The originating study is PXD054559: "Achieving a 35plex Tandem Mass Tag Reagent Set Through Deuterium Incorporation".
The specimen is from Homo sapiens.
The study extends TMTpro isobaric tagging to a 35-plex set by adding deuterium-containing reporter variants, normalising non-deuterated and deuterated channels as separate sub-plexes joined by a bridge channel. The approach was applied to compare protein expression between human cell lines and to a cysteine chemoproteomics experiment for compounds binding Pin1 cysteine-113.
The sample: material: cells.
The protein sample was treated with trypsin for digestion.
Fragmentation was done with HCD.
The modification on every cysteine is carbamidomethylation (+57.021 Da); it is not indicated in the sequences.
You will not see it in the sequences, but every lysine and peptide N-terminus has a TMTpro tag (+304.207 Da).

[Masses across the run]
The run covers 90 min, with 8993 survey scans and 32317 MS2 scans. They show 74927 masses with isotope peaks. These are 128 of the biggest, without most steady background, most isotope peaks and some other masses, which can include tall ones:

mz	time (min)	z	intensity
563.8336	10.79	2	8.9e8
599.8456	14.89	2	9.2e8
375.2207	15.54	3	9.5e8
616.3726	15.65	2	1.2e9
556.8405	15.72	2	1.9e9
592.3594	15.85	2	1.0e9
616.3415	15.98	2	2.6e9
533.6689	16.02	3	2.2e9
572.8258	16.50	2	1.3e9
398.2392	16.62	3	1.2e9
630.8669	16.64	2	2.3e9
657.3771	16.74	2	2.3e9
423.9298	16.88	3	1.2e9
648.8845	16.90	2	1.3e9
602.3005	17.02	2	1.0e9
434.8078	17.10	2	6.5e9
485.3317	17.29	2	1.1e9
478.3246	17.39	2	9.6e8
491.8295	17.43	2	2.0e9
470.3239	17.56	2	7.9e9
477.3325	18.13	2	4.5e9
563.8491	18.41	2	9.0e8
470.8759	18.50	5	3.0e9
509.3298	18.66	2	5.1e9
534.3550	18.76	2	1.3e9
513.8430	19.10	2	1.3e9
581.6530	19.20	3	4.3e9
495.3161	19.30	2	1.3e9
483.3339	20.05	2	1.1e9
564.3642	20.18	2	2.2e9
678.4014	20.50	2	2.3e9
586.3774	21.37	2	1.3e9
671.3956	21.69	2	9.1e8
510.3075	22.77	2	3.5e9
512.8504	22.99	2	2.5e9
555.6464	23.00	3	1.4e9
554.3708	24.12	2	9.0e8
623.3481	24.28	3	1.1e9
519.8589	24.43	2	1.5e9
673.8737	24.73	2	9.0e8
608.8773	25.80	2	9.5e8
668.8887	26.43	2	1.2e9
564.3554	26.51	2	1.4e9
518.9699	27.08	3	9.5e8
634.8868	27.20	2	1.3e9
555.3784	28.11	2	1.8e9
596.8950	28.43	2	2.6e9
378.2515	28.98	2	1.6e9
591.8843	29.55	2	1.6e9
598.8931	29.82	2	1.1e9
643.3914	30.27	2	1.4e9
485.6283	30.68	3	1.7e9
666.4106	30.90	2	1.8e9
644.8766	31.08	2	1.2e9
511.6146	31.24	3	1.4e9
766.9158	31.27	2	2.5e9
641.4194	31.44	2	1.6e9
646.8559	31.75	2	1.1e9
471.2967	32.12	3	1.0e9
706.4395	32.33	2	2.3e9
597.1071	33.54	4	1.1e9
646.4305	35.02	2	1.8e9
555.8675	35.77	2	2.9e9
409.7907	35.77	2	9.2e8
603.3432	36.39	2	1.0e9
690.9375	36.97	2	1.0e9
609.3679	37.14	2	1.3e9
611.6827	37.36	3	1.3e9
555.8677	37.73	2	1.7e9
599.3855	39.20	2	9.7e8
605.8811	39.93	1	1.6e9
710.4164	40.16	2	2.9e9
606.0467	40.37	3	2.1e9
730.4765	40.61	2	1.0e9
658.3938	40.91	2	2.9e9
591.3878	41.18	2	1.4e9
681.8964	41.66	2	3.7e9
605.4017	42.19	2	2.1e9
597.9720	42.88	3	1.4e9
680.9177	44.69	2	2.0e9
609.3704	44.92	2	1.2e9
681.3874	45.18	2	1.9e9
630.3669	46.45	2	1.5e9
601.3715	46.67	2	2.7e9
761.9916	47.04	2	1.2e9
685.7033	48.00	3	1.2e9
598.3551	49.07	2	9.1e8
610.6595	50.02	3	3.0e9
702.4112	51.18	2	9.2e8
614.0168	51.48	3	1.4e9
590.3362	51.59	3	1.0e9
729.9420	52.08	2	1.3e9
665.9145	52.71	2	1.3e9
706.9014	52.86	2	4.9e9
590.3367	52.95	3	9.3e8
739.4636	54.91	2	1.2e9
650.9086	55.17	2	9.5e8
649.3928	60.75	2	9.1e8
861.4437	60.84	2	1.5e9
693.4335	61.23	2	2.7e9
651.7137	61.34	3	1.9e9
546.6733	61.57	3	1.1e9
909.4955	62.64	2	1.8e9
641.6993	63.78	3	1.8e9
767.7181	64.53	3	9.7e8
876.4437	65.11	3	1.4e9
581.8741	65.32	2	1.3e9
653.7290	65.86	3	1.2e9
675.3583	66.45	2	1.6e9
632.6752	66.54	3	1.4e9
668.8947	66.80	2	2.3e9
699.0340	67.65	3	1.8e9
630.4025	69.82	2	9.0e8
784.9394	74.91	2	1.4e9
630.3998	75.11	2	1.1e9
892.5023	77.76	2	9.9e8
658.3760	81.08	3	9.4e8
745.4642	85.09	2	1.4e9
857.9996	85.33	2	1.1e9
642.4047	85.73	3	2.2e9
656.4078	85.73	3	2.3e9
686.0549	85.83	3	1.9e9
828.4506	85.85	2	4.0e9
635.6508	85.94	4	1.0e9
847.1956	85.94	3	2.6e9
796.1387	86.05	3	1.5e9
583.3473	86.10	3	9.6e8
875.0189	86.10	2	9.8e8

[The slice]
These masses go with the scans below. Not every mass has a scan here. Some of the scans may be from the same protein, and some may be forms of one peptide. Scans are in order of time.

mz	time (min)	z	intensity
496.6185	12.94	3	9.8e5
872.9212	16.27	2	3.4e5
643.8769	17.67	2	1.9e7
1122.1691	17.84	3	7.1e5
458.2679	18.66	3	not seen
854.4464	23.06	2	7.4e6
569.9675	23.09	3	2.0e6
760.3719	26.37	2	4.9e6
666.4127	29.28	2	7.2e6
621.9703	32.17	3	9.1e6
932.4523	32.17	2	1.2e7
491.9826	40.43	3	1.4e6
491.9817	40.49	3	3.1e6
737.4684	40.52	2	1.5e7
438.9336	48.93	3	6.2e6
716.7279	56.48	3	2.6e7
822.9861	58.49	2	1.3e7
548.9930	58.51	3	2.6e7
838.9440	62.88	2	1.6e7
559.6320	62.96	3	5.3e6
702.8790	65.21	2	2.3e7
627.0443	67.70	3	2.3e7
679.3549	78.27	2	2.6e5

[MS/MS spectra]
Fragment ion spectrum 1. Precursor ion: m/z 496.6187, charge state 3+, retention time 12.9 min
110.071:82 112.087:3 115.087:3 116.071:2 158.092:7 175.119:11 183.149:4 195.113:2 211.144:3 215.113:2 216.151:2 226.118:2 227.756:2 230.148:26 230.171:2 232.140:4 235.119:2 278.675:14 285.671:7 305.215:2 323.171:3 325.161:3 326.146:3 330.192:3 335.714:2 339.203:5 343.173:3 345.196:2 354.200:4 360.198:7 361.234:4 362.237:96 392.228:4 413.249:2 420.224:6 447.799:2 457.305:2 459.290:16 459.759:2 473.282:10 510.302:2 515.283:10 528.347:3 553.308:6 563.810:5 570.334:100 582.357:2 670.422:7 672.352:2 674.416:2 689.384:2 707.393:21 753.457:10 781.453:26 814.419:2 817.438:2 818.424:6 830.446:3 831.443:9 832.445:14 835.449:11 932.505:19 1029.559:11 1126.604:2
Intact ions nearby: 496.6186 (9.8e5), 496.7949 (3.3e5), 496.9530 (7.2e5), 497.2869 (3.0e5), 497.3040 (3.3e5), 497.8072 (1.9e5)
Fragment assignments:
- imm. H, 110.071
- imm. R-NH3, 112.087
- y1-NH3+, 158.092
- y1+, 175.119
- int(PL-CO), 183.149
- int(PP), 195.113
- int(PL), 211.144
- y2-NH3+, 215.113
- int(PQ), 226.118
- y2+, 232.140
- int(HP), 235.119
- y5++, 285.671
- tag ion, 305.215
- int(PPQ), 323.171
- int(PLQ), 339.203
- y3-NH3+, 343.173
- y6++, 354.200
- y3+, 360.198
- b1+, 362.237
- int(PPPQ), 420.224
- b2+, 459.290
- b6++, 459.759
- y4+, 473.282
- y9++, 515.283
- a3+, 528.347
- y5-NH3+, 553.308
- y10++, 563.810
- y5+, 570.334
- y6+, 707.393
- a5+, 753.457
- b5+, 781.453
- y7-NH3+, 818.424
- y7+, 835.449
- y8+, 932.505
- y9+, 1029.559
- y10+, 1126.604
ID: GPPPQHPLQGR - confident, 99%

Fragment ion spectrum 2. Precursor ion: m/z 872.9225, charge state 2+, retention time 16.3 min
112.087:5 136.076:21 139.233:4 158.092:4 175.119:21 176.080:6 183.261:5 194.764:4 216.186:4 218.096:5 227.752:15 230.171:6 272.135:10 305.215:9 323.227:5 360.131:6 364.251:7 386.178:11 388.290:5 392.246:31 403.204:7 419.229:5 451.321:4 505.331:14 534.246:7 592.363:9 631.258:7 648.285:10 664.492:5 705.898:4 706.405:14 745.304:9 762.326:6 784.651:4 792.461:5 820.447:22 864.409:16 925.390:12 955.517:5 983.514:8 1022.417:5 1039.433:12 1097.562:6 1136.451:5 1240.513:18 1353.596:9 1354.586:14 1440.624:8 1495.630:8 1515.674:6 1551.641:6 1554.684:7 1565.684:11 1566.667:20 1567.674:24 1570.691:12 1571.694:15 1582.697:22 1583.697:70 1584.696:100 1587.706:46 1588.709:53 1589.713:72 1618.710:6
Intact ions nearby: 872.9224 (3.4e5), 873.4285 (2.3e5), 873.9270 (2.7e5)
Fragment assignments:
- imm. R-NH3, 112.087
- imm. Y, 136.076
- y1-NH3+, 158.092
- y1+, 175.119
- y2-NH3+, 272.135
- tag ion, 305.215
- int(NNM), 360.131
- a1+, 364.251
- y3-NH3+, 386.178
- b1+, 392.246
- y3+, 403.204
- b2+, 505.331
- y4+, 534.246
- b3+, 592.363
- y5-NH3+, 631.258
- y5+, 648.285
- b4+, 706.405
- y6-NH3+, 745.304
- y6+, 762.326
- b5+, 820.447
- p-NH3++, 864.409
- y7+, 925.390
- a6+, 955.517
- b6+, 983.514
- y8-NH3+, 1022.417
- y8+, 1039.433
- b7+, 1097.562
- y9-NH3+, 1136.451
- y10+, 1240.513
- y11+, 1353.596
ID: SLSNNYNNMNNR - confident, 99%

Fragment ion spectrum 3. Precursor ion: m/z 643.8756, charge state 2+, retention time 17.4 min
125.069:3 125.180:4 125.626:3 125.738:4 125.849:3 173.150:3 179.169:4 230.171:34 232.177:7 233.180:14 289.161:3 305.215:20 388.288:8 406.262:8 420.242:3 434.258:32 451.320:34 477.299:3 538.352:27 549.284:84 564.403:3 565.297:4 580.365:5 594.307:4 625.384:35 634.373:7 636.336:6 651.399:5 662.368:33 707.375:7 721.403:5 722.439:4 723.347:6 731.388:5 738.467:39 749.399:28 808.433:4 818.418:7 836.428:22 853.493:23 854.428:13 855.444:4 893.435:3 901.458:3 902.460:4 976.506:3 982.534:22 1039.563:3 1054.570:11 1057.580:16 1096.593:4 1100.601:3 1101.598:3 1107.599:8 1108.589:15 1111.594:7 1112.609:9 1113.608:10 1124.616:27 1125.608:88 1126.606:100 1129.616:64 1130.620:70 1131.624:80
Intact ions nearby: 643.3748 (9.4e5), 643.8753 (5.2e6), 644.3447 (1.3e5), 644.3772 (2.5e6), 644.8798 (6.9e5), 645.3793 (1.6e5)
Fragment assignments:
- tag ion, 305.215
- b1+, 406.262
- y1+, 451.320
- y2+, 538.352
- y3+, 625.384
ID: TQAGSSK - unlikely, 35%

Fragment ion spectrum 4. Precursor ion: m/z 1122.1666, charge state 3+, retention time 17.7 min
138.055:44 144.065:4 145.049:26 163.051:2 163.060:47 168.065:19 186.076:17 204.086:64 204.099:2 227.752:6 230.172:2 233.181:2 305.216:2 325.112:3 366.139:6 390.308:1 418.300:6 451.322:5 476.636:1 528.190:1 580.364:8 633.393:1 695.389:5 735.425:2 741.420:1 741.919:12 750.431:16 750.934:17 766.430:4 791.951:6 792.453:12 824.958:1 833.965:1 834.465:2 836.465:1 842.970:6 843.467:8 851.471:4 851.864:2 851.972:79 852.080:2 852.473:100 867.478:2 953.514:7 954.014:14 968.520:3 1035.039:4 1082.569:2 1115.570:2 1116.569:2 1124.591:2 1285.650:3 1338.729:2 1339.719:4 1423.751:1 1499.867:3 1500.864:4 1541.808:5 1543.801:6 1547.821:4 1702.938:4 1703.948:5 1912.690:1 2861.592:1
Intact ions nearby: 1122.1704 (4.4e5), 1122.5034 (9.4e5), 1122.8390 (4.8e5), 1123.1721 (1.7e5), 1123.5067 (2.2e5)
Fragment assignments: -
ID: none found

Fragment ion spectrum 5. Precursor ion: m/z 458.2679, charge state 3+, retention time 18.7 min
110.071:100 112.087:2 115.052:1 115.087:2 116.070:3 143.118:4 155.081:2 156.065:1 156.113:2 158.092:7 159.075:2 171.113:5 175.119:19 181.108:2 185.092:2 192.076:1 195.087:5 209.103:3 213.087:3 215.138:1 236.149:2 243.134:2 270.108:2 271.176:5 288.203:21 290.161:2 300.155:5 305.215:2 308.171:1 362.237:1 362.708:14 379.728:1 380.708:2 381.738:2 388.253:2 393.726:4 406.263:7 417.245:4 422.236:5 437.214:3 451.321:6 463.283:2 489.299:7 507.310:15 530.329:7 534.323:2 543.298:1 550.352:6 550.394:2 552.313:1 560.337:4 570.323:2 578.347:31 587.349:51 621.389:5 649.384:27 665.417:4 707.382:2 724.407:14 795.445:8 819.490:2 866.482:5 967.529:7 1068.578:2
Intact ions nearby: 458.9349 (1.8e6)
Fragment assignments:
- imm. H, 110.071
- imm. R-NH3, 112.087
- int(GL-CO), 143.118
- y1-NH3+, 158.092
- int(GL), 171.113
- y1+, 175.119
- int(AH-CO), 181.108
- int(HG), 195.087
- int(AH), 209.103
- int(LE-CO), 215.138
- int(LE), 243.134
- y2-NH3+, 271.176
- y2+, 288.203
- int(GLE), 300.155
- tag ion, 305.215
- int(HGL), 308.171
- y6++, 362.708
- b5++, 393.726
- b1+, 406.263
- y3+, 417.245
- b6++, 422.236
- int(HGLE), 437.214
- b2-H2O+, 489.299
- b2+, 507.310
- y4+, 530.329
- b8++, 543.298
- a3+, 550.352
- b3-H2O+, 560.337
- y5-NH3+, 570.323
- b3+, 578.347
- y5+, 587.349
- a4+, 621.389
- b4+, 649.384
- y6-NH3+, 707.382
- y6+, 724.407
- y7+, 795.445
- y8+, 866.482
- y9+, 967.529
ID: TTAAHGLELR - confident, 99%

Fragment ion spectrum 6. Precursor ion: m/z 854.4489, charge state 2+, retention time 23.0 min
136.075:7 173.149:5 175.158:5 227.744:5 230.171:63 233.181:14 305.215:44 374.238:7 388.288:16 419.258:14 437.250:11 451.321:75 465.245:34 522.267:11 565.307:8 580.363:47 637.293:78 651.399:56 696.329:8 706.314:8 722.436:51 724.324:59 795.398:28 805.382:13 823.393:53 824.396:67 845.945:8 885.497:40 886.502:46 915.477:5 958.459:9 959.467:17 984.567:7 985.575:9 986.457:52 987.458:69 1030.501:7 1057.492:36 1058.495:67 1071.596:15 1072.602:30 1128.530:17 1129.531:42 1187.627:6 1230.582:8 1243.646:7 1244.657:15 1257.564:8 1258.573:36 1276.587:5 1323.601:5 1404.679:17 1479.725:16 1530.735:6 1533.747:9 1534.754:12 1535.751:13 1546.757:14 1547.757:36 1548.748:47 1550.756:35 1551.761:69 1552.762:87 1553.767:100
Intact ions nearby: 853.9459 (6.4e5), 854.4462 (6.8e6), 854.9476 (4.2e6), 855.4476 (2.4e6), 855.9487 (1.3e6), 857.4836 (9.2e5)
Fragment assignments:
- imm. Y, 136.075
- tag ion, 305.215
- a1+, 437.250
- y1+, 451.321
- b1+, 465.245
- b2+, 522.267
- y2+, 580.363
- b3+, 637.293
- y3+, 651.399
- a4+, 696.329
- b4-H2O+, 706.314
- y4+, 722.436
- b4+, 724.324
- a5+, 795.398
- b5-H2O+, 805.382
- b5+, 823.393
- y5+, 885.497
- a6+, 958.459
- y6+, 984.567
- b6+, 986.457
- b7+, 1057.492
- y7+, 1071.596
- b8+, 1128.530
- y9+, 1243.646
- b9+, 1257.564
ID: CGDSVYAAEK - confident, 99%

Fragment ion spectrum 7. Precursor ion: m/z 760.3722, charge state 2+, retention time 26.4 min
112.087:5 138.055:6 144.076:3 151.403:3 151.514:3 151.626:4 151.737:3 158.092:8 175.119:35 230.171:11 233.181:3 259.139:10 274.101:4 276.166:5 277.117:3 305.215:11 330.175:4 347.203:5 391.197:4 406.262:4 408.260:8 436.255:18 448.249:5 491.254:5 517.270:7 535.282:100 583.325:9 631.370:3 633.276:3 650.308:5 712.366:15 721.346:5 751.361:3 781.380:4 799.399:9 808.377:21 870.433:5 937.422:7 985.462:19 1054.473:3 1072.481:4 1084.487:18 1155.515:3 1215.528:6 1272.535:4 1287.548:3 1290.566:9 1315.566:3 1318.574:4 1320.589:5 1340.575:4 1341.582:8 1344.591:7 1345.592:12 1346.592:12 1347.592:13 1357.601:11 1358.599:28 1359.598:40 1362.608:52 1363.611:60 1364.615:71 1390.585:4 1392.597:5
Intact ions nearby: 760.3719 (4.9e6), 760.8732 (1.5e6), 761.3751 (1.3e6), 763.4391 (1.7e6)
Fragment assignments:
- imm. R-NH3, 112.087
- y1-NH3+, 158.092
- y1+, 175.119
- y2-NH3+, 259.139
- int(SAD), 274.101
- y2+, 276.166
- int(FE), 277.117
- tag ion, 305.215
- y3-NH3+, 330.175
- y3+, 347.203
- a1+, 408.260
- b1+, 436.255
- y4+, 448.249
- y5-H2O+, 517.270
- y5+, 535.282
- b2+, 583.325
- y6-NH3+, 633.276
- y6+, 650.308
- b3+, 712.366
- y7+, 721.346
- p-H2O++, 751.361
- b4-H2O+, 781.380
- b4+, 799.399
- y8+, 808.377
- b5+, 870.433
- y9+, 937.422
- b6+, 985.462
- b7-H2O+, 1054.473
- y10+, 1084.487
ID: MFESADSTATR - confident, 99%

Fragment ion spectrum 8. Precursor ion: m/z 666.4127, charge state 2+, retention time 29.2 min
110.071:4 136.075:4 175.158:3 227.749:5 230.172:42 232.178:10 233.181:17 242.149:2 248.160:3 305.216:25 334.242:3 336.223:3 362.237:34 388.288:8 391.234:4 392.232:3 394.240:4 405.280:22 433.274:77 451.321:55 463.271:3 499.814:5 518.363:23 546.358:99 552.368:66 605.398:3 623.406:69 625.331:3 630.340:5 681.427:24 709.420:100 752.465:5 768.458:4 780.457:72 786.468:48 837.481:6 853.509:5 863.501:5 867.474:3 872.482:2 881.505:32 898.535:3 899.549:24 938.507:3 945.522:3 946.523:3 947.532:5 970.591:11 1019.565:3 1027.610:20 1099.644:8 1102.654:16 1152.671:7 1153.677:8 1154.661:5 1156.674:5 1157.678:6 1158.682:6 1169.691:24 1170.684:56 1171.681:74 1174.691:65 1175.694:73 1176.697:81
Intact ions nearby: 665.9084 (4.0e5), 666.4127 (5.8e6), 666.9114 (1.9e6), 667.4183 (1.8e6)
Fragment assignments:
- imm. Y, 136.075
- tag ion, 305.216
- a1+, 334.242
- b1+, 362.237
- a2+, 405.280
- b2+, 433.274
- y1+, 451.321
- a3+, 518.363
- b3+, 546.358
- y2+, 552.368
- y3-H2O+, 605.398
- y3+, 623.406
- a4+, 681.427
- b4+, 709.420
- a5+, 752.465
- y4-H2O+, 768.458
- b5+, 780.457
- y4+, 786.468
- a6+, 853.509
- b6-H2O+, 863.501
- b6+, 881.505
- y5+, 899.549
- y6+, 970.591
ID: GALYATK - confident, 99%

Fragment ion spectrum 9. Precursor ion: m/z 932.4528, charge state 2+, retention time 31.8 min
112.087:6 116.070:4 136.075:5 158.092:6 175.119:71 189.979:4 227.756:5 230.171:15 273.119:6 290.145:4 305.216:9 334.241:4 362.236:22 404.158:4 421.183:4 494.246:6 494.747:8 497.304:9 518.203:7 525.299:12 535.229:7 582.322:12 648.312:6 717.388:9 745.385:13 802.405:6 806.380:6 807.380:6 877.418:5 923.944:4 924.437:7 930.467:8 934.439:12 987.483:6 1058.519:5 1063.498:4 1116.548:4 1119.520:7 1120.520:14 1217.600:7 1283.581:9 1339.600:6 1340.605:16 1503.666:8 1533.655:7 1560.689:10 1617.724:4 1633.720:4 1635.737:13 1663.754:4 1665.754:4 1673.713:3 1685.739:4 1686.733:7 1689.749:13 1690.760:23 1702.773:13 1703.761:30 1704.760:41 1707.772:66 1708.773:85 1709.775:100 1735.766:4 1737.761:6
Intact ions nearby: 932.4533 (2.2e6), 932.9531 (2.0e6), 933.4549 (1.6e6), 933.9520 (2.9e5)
Fragment assignments:
- imm. R-NH3, 112.087
- imm. Y, 136.075
- y1-NH3+, 158.092
- y1+, 175.119
- y2-NH3+, 273.119
- y2+, 290.145
- tag ion, 305.216
- a1+, 334.241
- b1+, 362.236
- y3-NH3+, 404.158
- y3+, 421.183
- a2+, 497.304
- y4-NH3+, 518.203
- b2+, 525.299
- y4+, 535.229
- b3+, 582.322
- y5+, 648.312
- a4+, 717.388
- b4+, 745.385
- b5+, 802.405
- y7+, 806.380
- y8+, 877.418
- p-NH3++, 923.944
- b6+, 930.467
- y9+, 934.439
- b7+, 987.483
- b8+, 1058.519
- y11+, 1119.520
- y13+, 1339.600
ID: GYGYGQGAGTLNMDR - confident, 99%

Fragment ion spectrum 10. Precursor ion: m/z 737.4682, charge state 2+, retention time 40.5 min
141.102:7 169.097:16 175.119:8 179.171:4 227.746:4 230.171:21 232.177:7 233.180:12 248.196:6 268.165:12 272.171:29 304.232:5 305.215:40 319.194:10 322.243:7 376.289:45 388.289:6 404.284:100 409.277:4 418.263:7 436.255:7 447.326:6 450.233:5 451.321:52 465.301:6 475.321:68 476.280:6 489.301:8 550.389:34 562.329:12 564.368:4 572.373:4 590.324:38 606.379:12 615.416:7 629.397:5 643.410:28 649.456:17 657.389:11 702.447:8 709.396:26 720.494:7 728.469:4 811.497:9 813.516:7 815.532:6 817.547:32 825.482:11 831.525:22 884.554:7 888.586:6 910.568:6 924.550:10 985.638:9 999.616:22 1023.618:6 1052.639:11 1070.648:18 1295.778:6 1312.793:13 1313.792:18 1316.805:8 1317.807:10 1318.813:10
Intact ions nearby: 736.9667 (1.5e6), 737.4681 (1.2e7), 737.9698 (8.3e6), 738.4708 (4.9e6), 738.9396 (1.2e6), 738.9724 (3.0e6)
Fragment assignments:
- int(APV), 268.165
- tag ion, 305.215
- a1+, 376.289
- b1+, 404.284
- a2+, 447.326
- y1+, 451.321
- b2+, 475.321
- b3+, 572.373
- p-H2O++, 728.469
- b6-H2O+, 811.497
- y6-H2O+, 884.554
- y7+, 999.616
- b8+, 1023.618
- y8-H2O+, 1052.639
- y8+, 1070.648
ID: VAPVSAPPK - probable, 85%

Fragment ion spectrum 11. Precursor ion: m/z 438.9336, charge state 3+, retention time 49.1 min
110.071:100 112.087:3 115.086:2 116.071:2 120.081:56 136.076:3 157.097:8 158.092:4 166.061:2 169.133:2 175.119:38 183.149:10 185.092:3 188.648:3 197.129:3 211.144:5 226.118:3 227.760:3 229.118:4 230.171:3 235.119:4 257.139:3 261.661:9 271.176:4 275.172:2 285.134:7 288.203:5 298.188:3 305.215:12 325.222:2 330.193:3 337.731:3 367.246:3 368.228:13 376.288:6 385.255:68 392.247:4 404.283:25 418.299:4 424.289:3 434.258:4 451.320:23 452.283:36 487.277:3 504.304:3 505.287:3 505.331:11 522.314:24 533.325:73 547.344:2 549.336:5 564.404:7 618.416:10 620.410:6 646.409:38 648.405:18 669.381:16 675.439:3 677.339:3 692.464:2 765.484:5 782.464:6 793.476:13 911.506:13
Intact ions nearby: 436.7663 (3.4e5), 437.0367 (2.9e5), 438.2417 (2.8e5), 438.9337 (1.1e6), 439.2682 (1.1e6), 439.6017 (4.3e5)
Fragment assignments:
- imm. H, 110.071
- imm. R-NH3, 112.087
- imm. F, 120.081
- y1-NH3+, 158.092
- y1+, 175.119
- int(PL-CO), 183.149
- int(PL), 211.144
- int(HP), 235.119
- int(FH-CO), 257.139
- y4++, 261.661
- y2-NH3+, 271.176
- int(FH), 285.134
- y2+, 288.203
- tag ion, 305.215
- y3-H2O+, 367.246
- y3-NH3+, 368.228
- a1+, 376.288
- y3+, 385.255
- b1+, 404.283
- y4-H2O+, 504.304
- y4-NH3+, 505.287
- a2+, 505.331
- y4+, 522.314
- b2+, 533.325
- a3+, 618.416
- b3+, 646.409
- y5+, 669.381
- a4+, 765.484
- y6+, 782.464
- b4+, 793.476
- y7+, 911.506
ID: VEIFHPLR - confident, 99%

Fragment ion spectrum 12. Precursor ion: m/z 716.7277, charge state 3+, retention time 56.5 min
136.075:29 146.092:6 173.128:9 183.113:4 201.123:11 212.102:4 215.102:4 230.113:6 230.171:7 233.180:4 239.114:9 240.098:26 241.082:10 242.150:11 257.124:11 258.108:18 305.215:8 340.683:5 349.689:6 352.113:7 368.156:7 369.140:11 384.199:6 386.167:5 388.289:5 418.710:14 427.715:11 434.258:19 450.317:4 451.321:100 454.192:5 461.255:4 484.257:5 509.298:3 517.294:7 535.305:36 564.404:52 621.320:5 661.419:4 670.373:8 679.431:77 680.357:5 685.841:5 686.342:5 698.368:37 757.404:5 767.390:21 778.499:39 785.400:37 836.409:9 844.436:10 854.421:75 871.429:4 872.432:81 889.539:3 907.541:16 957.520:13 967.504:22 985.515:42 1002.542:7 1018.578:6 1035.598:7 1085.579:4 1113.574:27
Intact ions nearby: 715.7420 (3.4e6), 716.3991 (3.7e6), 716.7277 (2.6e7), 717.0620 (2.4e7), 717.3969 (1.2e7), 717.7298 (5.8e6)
Fragment assignments:
- imm. Y, 136.075
- int(SL-CO), 173.128
- int(SL-H2O), 183.113
- int(SL), 201.123
- int(VD), 215.102
- int(QE-CO), 230.113
- int(QE-H2O), 240.098
- int(LQ), 242.150
- int(QQ), 257.124
- int(QE), 258.108
- tag ion, 305.215
- int(QQE-H2O), 368.156
- int(QQE), 386.167
- b1+, 434.258
- y1+, 451.321
- y6-H2O++, 509.298
- b2-H2O+, 517.294
- b2+, 535.305
- y2+, 564.404
- y3-H2O+, 661.419
- a3+, 670.373
- y3+, 679.431
- b3-H2O+, 680.357
- b3+, 698.368
- a4+, 757.404
- b4-H2O+, 767.390
- y4+, 778.499
- b4+, 785.400
- a5+, 844.436
- b5-H2O+, 854.421
- b5+, 872.432
- y5-H2O+, 889.539
- y5+, 907.541
- a6+, 957.520
- b6-H2O+, 967.504
- b6+, 985.515
- y6-NH3+, 1018.578
- y6+, 1035.598
- a7+, 1085.579
- b7+, 1113.574
ID: ETYSSLQQEVDIK - confident, 99%

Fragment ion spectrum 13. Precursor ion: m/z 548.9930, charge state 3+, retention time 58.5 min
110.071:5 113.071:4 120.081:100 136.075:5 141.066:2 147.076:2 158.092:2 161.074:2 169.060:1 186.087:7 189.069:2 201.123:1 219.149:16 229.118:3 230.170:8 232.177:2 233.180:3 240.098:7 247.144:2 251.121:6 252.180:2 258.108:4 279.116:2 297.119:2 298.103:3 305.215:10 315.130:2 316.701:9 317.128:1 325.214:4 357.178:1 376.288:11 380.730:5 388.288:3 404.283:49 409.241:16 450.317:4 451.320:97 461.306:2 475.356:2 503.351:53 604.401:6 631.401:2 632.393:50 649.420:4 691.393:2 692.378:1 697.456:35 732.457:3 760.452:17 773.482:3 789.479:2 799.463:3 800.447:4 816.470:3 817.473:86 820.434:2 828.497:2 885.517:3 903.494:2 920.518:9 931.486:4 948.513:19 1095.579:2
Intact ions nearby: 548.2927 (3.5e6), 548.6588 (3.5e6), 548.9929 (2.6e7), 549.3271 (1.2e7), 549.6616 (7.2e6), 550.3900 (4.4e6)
Fragment assignments:
- imm. F, 120.081
- int(QG-CO), 158.092
- int(GM-CO), 161.074
- int(QG), 186.087
- int(GM), 189.069
- int(VE-CO), 201.123
- int(FV-CO), 219.149
- int(VE), 229.118
- int(EQ-H2O), 240.098
- int(FV), 247.144
- int(MF-CO), 251.121
- int(EQ), 258.108
- int(MF), 279.116
- int(EQG-H2O), 297.119
- tag ion, 305.215
- int(EQG), 315.130
- int(QGM), 317.128
- int(VEQ), 357.178
- a1+, 376.288
- b1+, 404.283
- y1+, 451.320
- a2+, 475.356
- b2+, 503.351
- a3+, 604.401
- b3+, 632.393
- y3+, 697.456
- a4+, 732.457
- b4+, 760.452
- a5+, 789.479
- b5-H2O+, 799.463
- b5-NH3+, 800.447
- b5+, 817.473
- y4+, 828.497
- y5+, 885.517
- a6+, 920.518
- b6-NH3+, 931.486
- b6+, 948.513
- b7+, 1095.579
ID: VVEQGMFVK - confident, 99%

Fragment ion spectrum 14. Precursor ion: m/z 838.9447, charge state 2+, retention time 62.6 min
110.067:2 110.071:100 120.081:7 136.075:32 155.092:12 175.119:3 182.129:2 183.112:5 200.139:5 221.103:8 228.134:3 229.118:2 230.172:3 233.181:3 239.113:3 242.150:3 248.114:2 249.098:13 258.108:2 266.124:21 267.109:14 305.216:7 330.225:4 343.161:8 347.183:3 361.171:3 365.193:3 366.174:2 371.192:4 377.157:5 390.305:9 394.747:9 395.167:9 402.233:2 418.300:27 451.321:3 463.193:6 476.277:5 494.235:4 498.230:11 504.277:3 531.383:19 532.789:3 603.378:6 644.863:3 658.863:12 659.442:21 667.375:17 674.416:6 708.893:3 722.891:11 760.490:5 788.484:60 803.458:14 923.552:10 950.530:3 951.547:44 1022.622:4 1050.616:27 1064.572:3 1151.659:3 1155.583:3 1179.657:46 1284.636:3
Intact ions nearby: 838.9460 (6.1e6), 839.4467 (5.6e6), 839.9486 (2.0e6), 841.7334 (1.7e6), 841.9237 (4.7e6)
Fragment assignments:
- imm. H, 110.071
- imm. Y, 136.075
- int(QV-CO), 200.139
- int(QV), 228.134
- int(VE), 229.118
- int(EH-CO), 239.113
- int(LQ), 242.150
- int(EH-H2O), 249.098
- int(QE), 258.108
- int(HQ), 266.124
- int(EH), 267.109
- tag ion, 305.216
- y3-H2O+, 343.161
- y3+, 361.171
- int(HQV), 365.193
- int(VEH), 366.174
- int(LQE), 371.192
- int(EHQ-H2O), 377.157
- a1+, 390.305
- int(EHQ), 395.167
- b1+, 418.300
- int(VEHQ), 494.235
- y4+, 498.230
- b2+, 531.383
- b8++, 658.863
- b3+, 659.442
- b9++, 722.891
- a4+, 760.490
- b4+, 788.484
- a5+, 923.552
- b5+, 951.547
- a6+, 1022.622
- b6+, 1050.616
- a7+, 1151.659
- b7+, 1179.657
ID: ILQEYVEHQVD - confident, 99%

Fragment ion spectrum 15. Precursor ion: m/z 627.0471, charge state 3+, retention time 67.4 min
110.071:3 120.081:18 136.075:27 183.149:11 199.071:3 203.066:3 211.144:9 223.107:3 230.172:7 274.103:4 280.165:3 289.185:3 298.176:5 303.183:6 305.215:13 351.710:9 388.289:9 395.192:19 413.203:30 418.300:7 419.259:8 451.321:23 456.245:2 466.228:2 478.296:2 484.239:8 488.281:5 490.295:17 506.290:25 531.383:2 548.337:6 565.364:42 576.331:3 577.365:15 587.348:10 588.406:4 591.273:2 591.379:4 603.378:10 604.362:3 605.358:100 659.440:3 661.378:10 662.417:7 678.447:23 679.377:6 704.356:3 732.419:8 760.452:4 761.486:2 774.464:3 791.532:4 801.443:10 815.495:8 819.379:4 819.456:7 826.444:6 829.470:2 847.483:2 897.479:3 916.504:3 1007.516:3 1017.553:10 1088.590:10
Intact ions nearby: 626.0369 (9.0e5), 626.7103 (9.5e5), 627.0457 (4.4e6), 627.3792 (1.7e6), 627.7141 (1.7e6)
Fragment assignments:
- int(PL-CO), 183.149
- int(SD), 203.066
- int(PL), 211.144
- int(SDA), 274.103
- int(PLS-H2O), 280.165
- int(PLS), 298.176
- tag ion, 305.215
- int(PLSD), 413.203
- b1+, 419.259
- y1+, 451.321
- a2+, 478.296
- int(PLSDA), 484.239
- b2-H2O+, 488.281
- b2+, 506.290
- y2-NH3+, 548.337
- y2+, 565.364
- a3+, 577.365
- b3-H2O+, 587.348
- b3+, 605.358
- y3+, 678.447
- y4+, 791.532
- b5+, 815.495
- b7+, 1017.553
- b8+, 1088.590
ID: NSVPLSDALLNK - probable, 90%

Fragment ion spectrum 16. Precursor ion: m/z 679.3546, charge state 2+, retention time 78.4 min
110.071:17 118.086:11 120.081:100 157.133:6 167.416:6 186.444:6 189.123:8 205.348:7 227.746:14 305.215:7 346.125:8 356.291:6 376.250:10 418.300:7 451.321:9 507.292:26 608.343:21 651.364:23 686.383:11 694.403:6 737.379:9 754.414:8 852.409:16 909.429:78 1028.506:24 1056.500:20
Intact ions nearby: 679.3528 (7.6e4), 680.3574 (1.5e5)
Fragment assignments:
- y1+, 118.086
- imm. F, 120.081
- y2+, 189.123
- tag ion, 305.215
- int(TED), 346.125
- b1+, 376.250
- b2+, 507.292
- b3+, 608.343
- b4+, 737.379
- b5+, 852.409
- b6+, 909.429
- a7+, 1028.506
- b7+, 1056.500
ID: AMTEDGFLAV - confident, 99%

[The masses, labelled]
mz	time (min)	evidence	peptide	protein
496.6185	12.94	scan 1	GPPPQHPLQGR	TTC14
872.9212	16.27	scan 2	SLSNNYNNMNNR	USP15
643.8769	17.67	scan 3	TQAGSSK (only a guess)	TTC14, if the peptide is right
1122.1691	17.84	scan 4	unknown	-
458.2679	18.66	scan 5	TTAAHGLELR	ASNS
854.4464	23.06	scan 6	CGDSVYAAEK	CSRP2
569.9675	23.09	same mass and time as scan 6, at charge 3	CGDSVYAAEK	CSRP2
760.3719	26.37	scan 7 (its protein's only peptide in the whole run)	MFESADSTATR	CCDC32 (rests on one peptide)
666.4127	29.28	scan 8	GALYATK	TTC14
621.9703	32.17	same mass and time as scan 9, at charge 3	GYGYGQGAGTLNMDR	CSRP2
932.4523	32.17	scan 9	GYGYGQGAGTLNMDR	CSRP2
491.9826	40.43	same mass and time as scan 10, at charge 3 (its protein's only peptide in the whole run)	VAPVSAPPK	TAF4B (rests on one peptide)
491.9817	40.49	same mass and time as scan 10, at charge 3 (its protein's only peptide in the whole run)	VAPVSAPPK	TAF4B (rests on one peptide)
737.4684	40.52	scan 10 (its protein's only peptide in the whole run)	VAPVSAPPK	TAF4B (rests on one peptide)
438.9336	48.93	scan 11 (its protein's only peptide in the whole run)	VEIFHPLR	MTFR2 (rests on one peptide)
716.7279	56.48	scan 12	ETYSSLQQEVDIK	KIF3B
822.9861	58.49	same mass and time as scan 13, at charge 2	VVEQGMFVK	USP15
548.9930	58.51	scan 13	VVEQGMFVK	USP15
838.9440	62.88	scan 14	ILQEYVEHQVD	ASNS
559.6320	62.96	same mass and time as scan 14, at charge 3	ILQEYVEHQVD	ASNS
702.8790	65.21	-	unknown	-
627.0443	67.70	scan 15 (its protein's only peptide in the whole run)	NSVPLSDALLNK	TTK (rests on one peptide)
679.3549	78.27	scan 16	AMTEDGFLAV	ASNS

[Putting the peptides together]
- Scans 1 and 8: 2 peptides of Tetratricopeptide repeat protein 14 (TTC14, Q96N46). These scans cover residues 44-54 and 348-354 of its 770 residues. Scan 3 may belong here too.
- Scans 2 and 13: 2 peptides of Ubiquitin carboxyl-terminal hydrolase 15 (USP15, Q9Y4E8). These scans cover residues 117-125 and 245-256 of its 981 residues.
- Scans 5, 14 and 16: 3 peptides of Asparagine synthetase [glutamine-hydrolyzing] (ASNS, P08243). These scans cover residues 148-157, 408-417 and 484-494 of its 561 residues.
- Scans 6 and 9: 2 peptides of Cysteine and glycine-rich protein 2 (CSRP2, Q16527). These scans cover residues 70-84 and 122-131 of its 193 residues.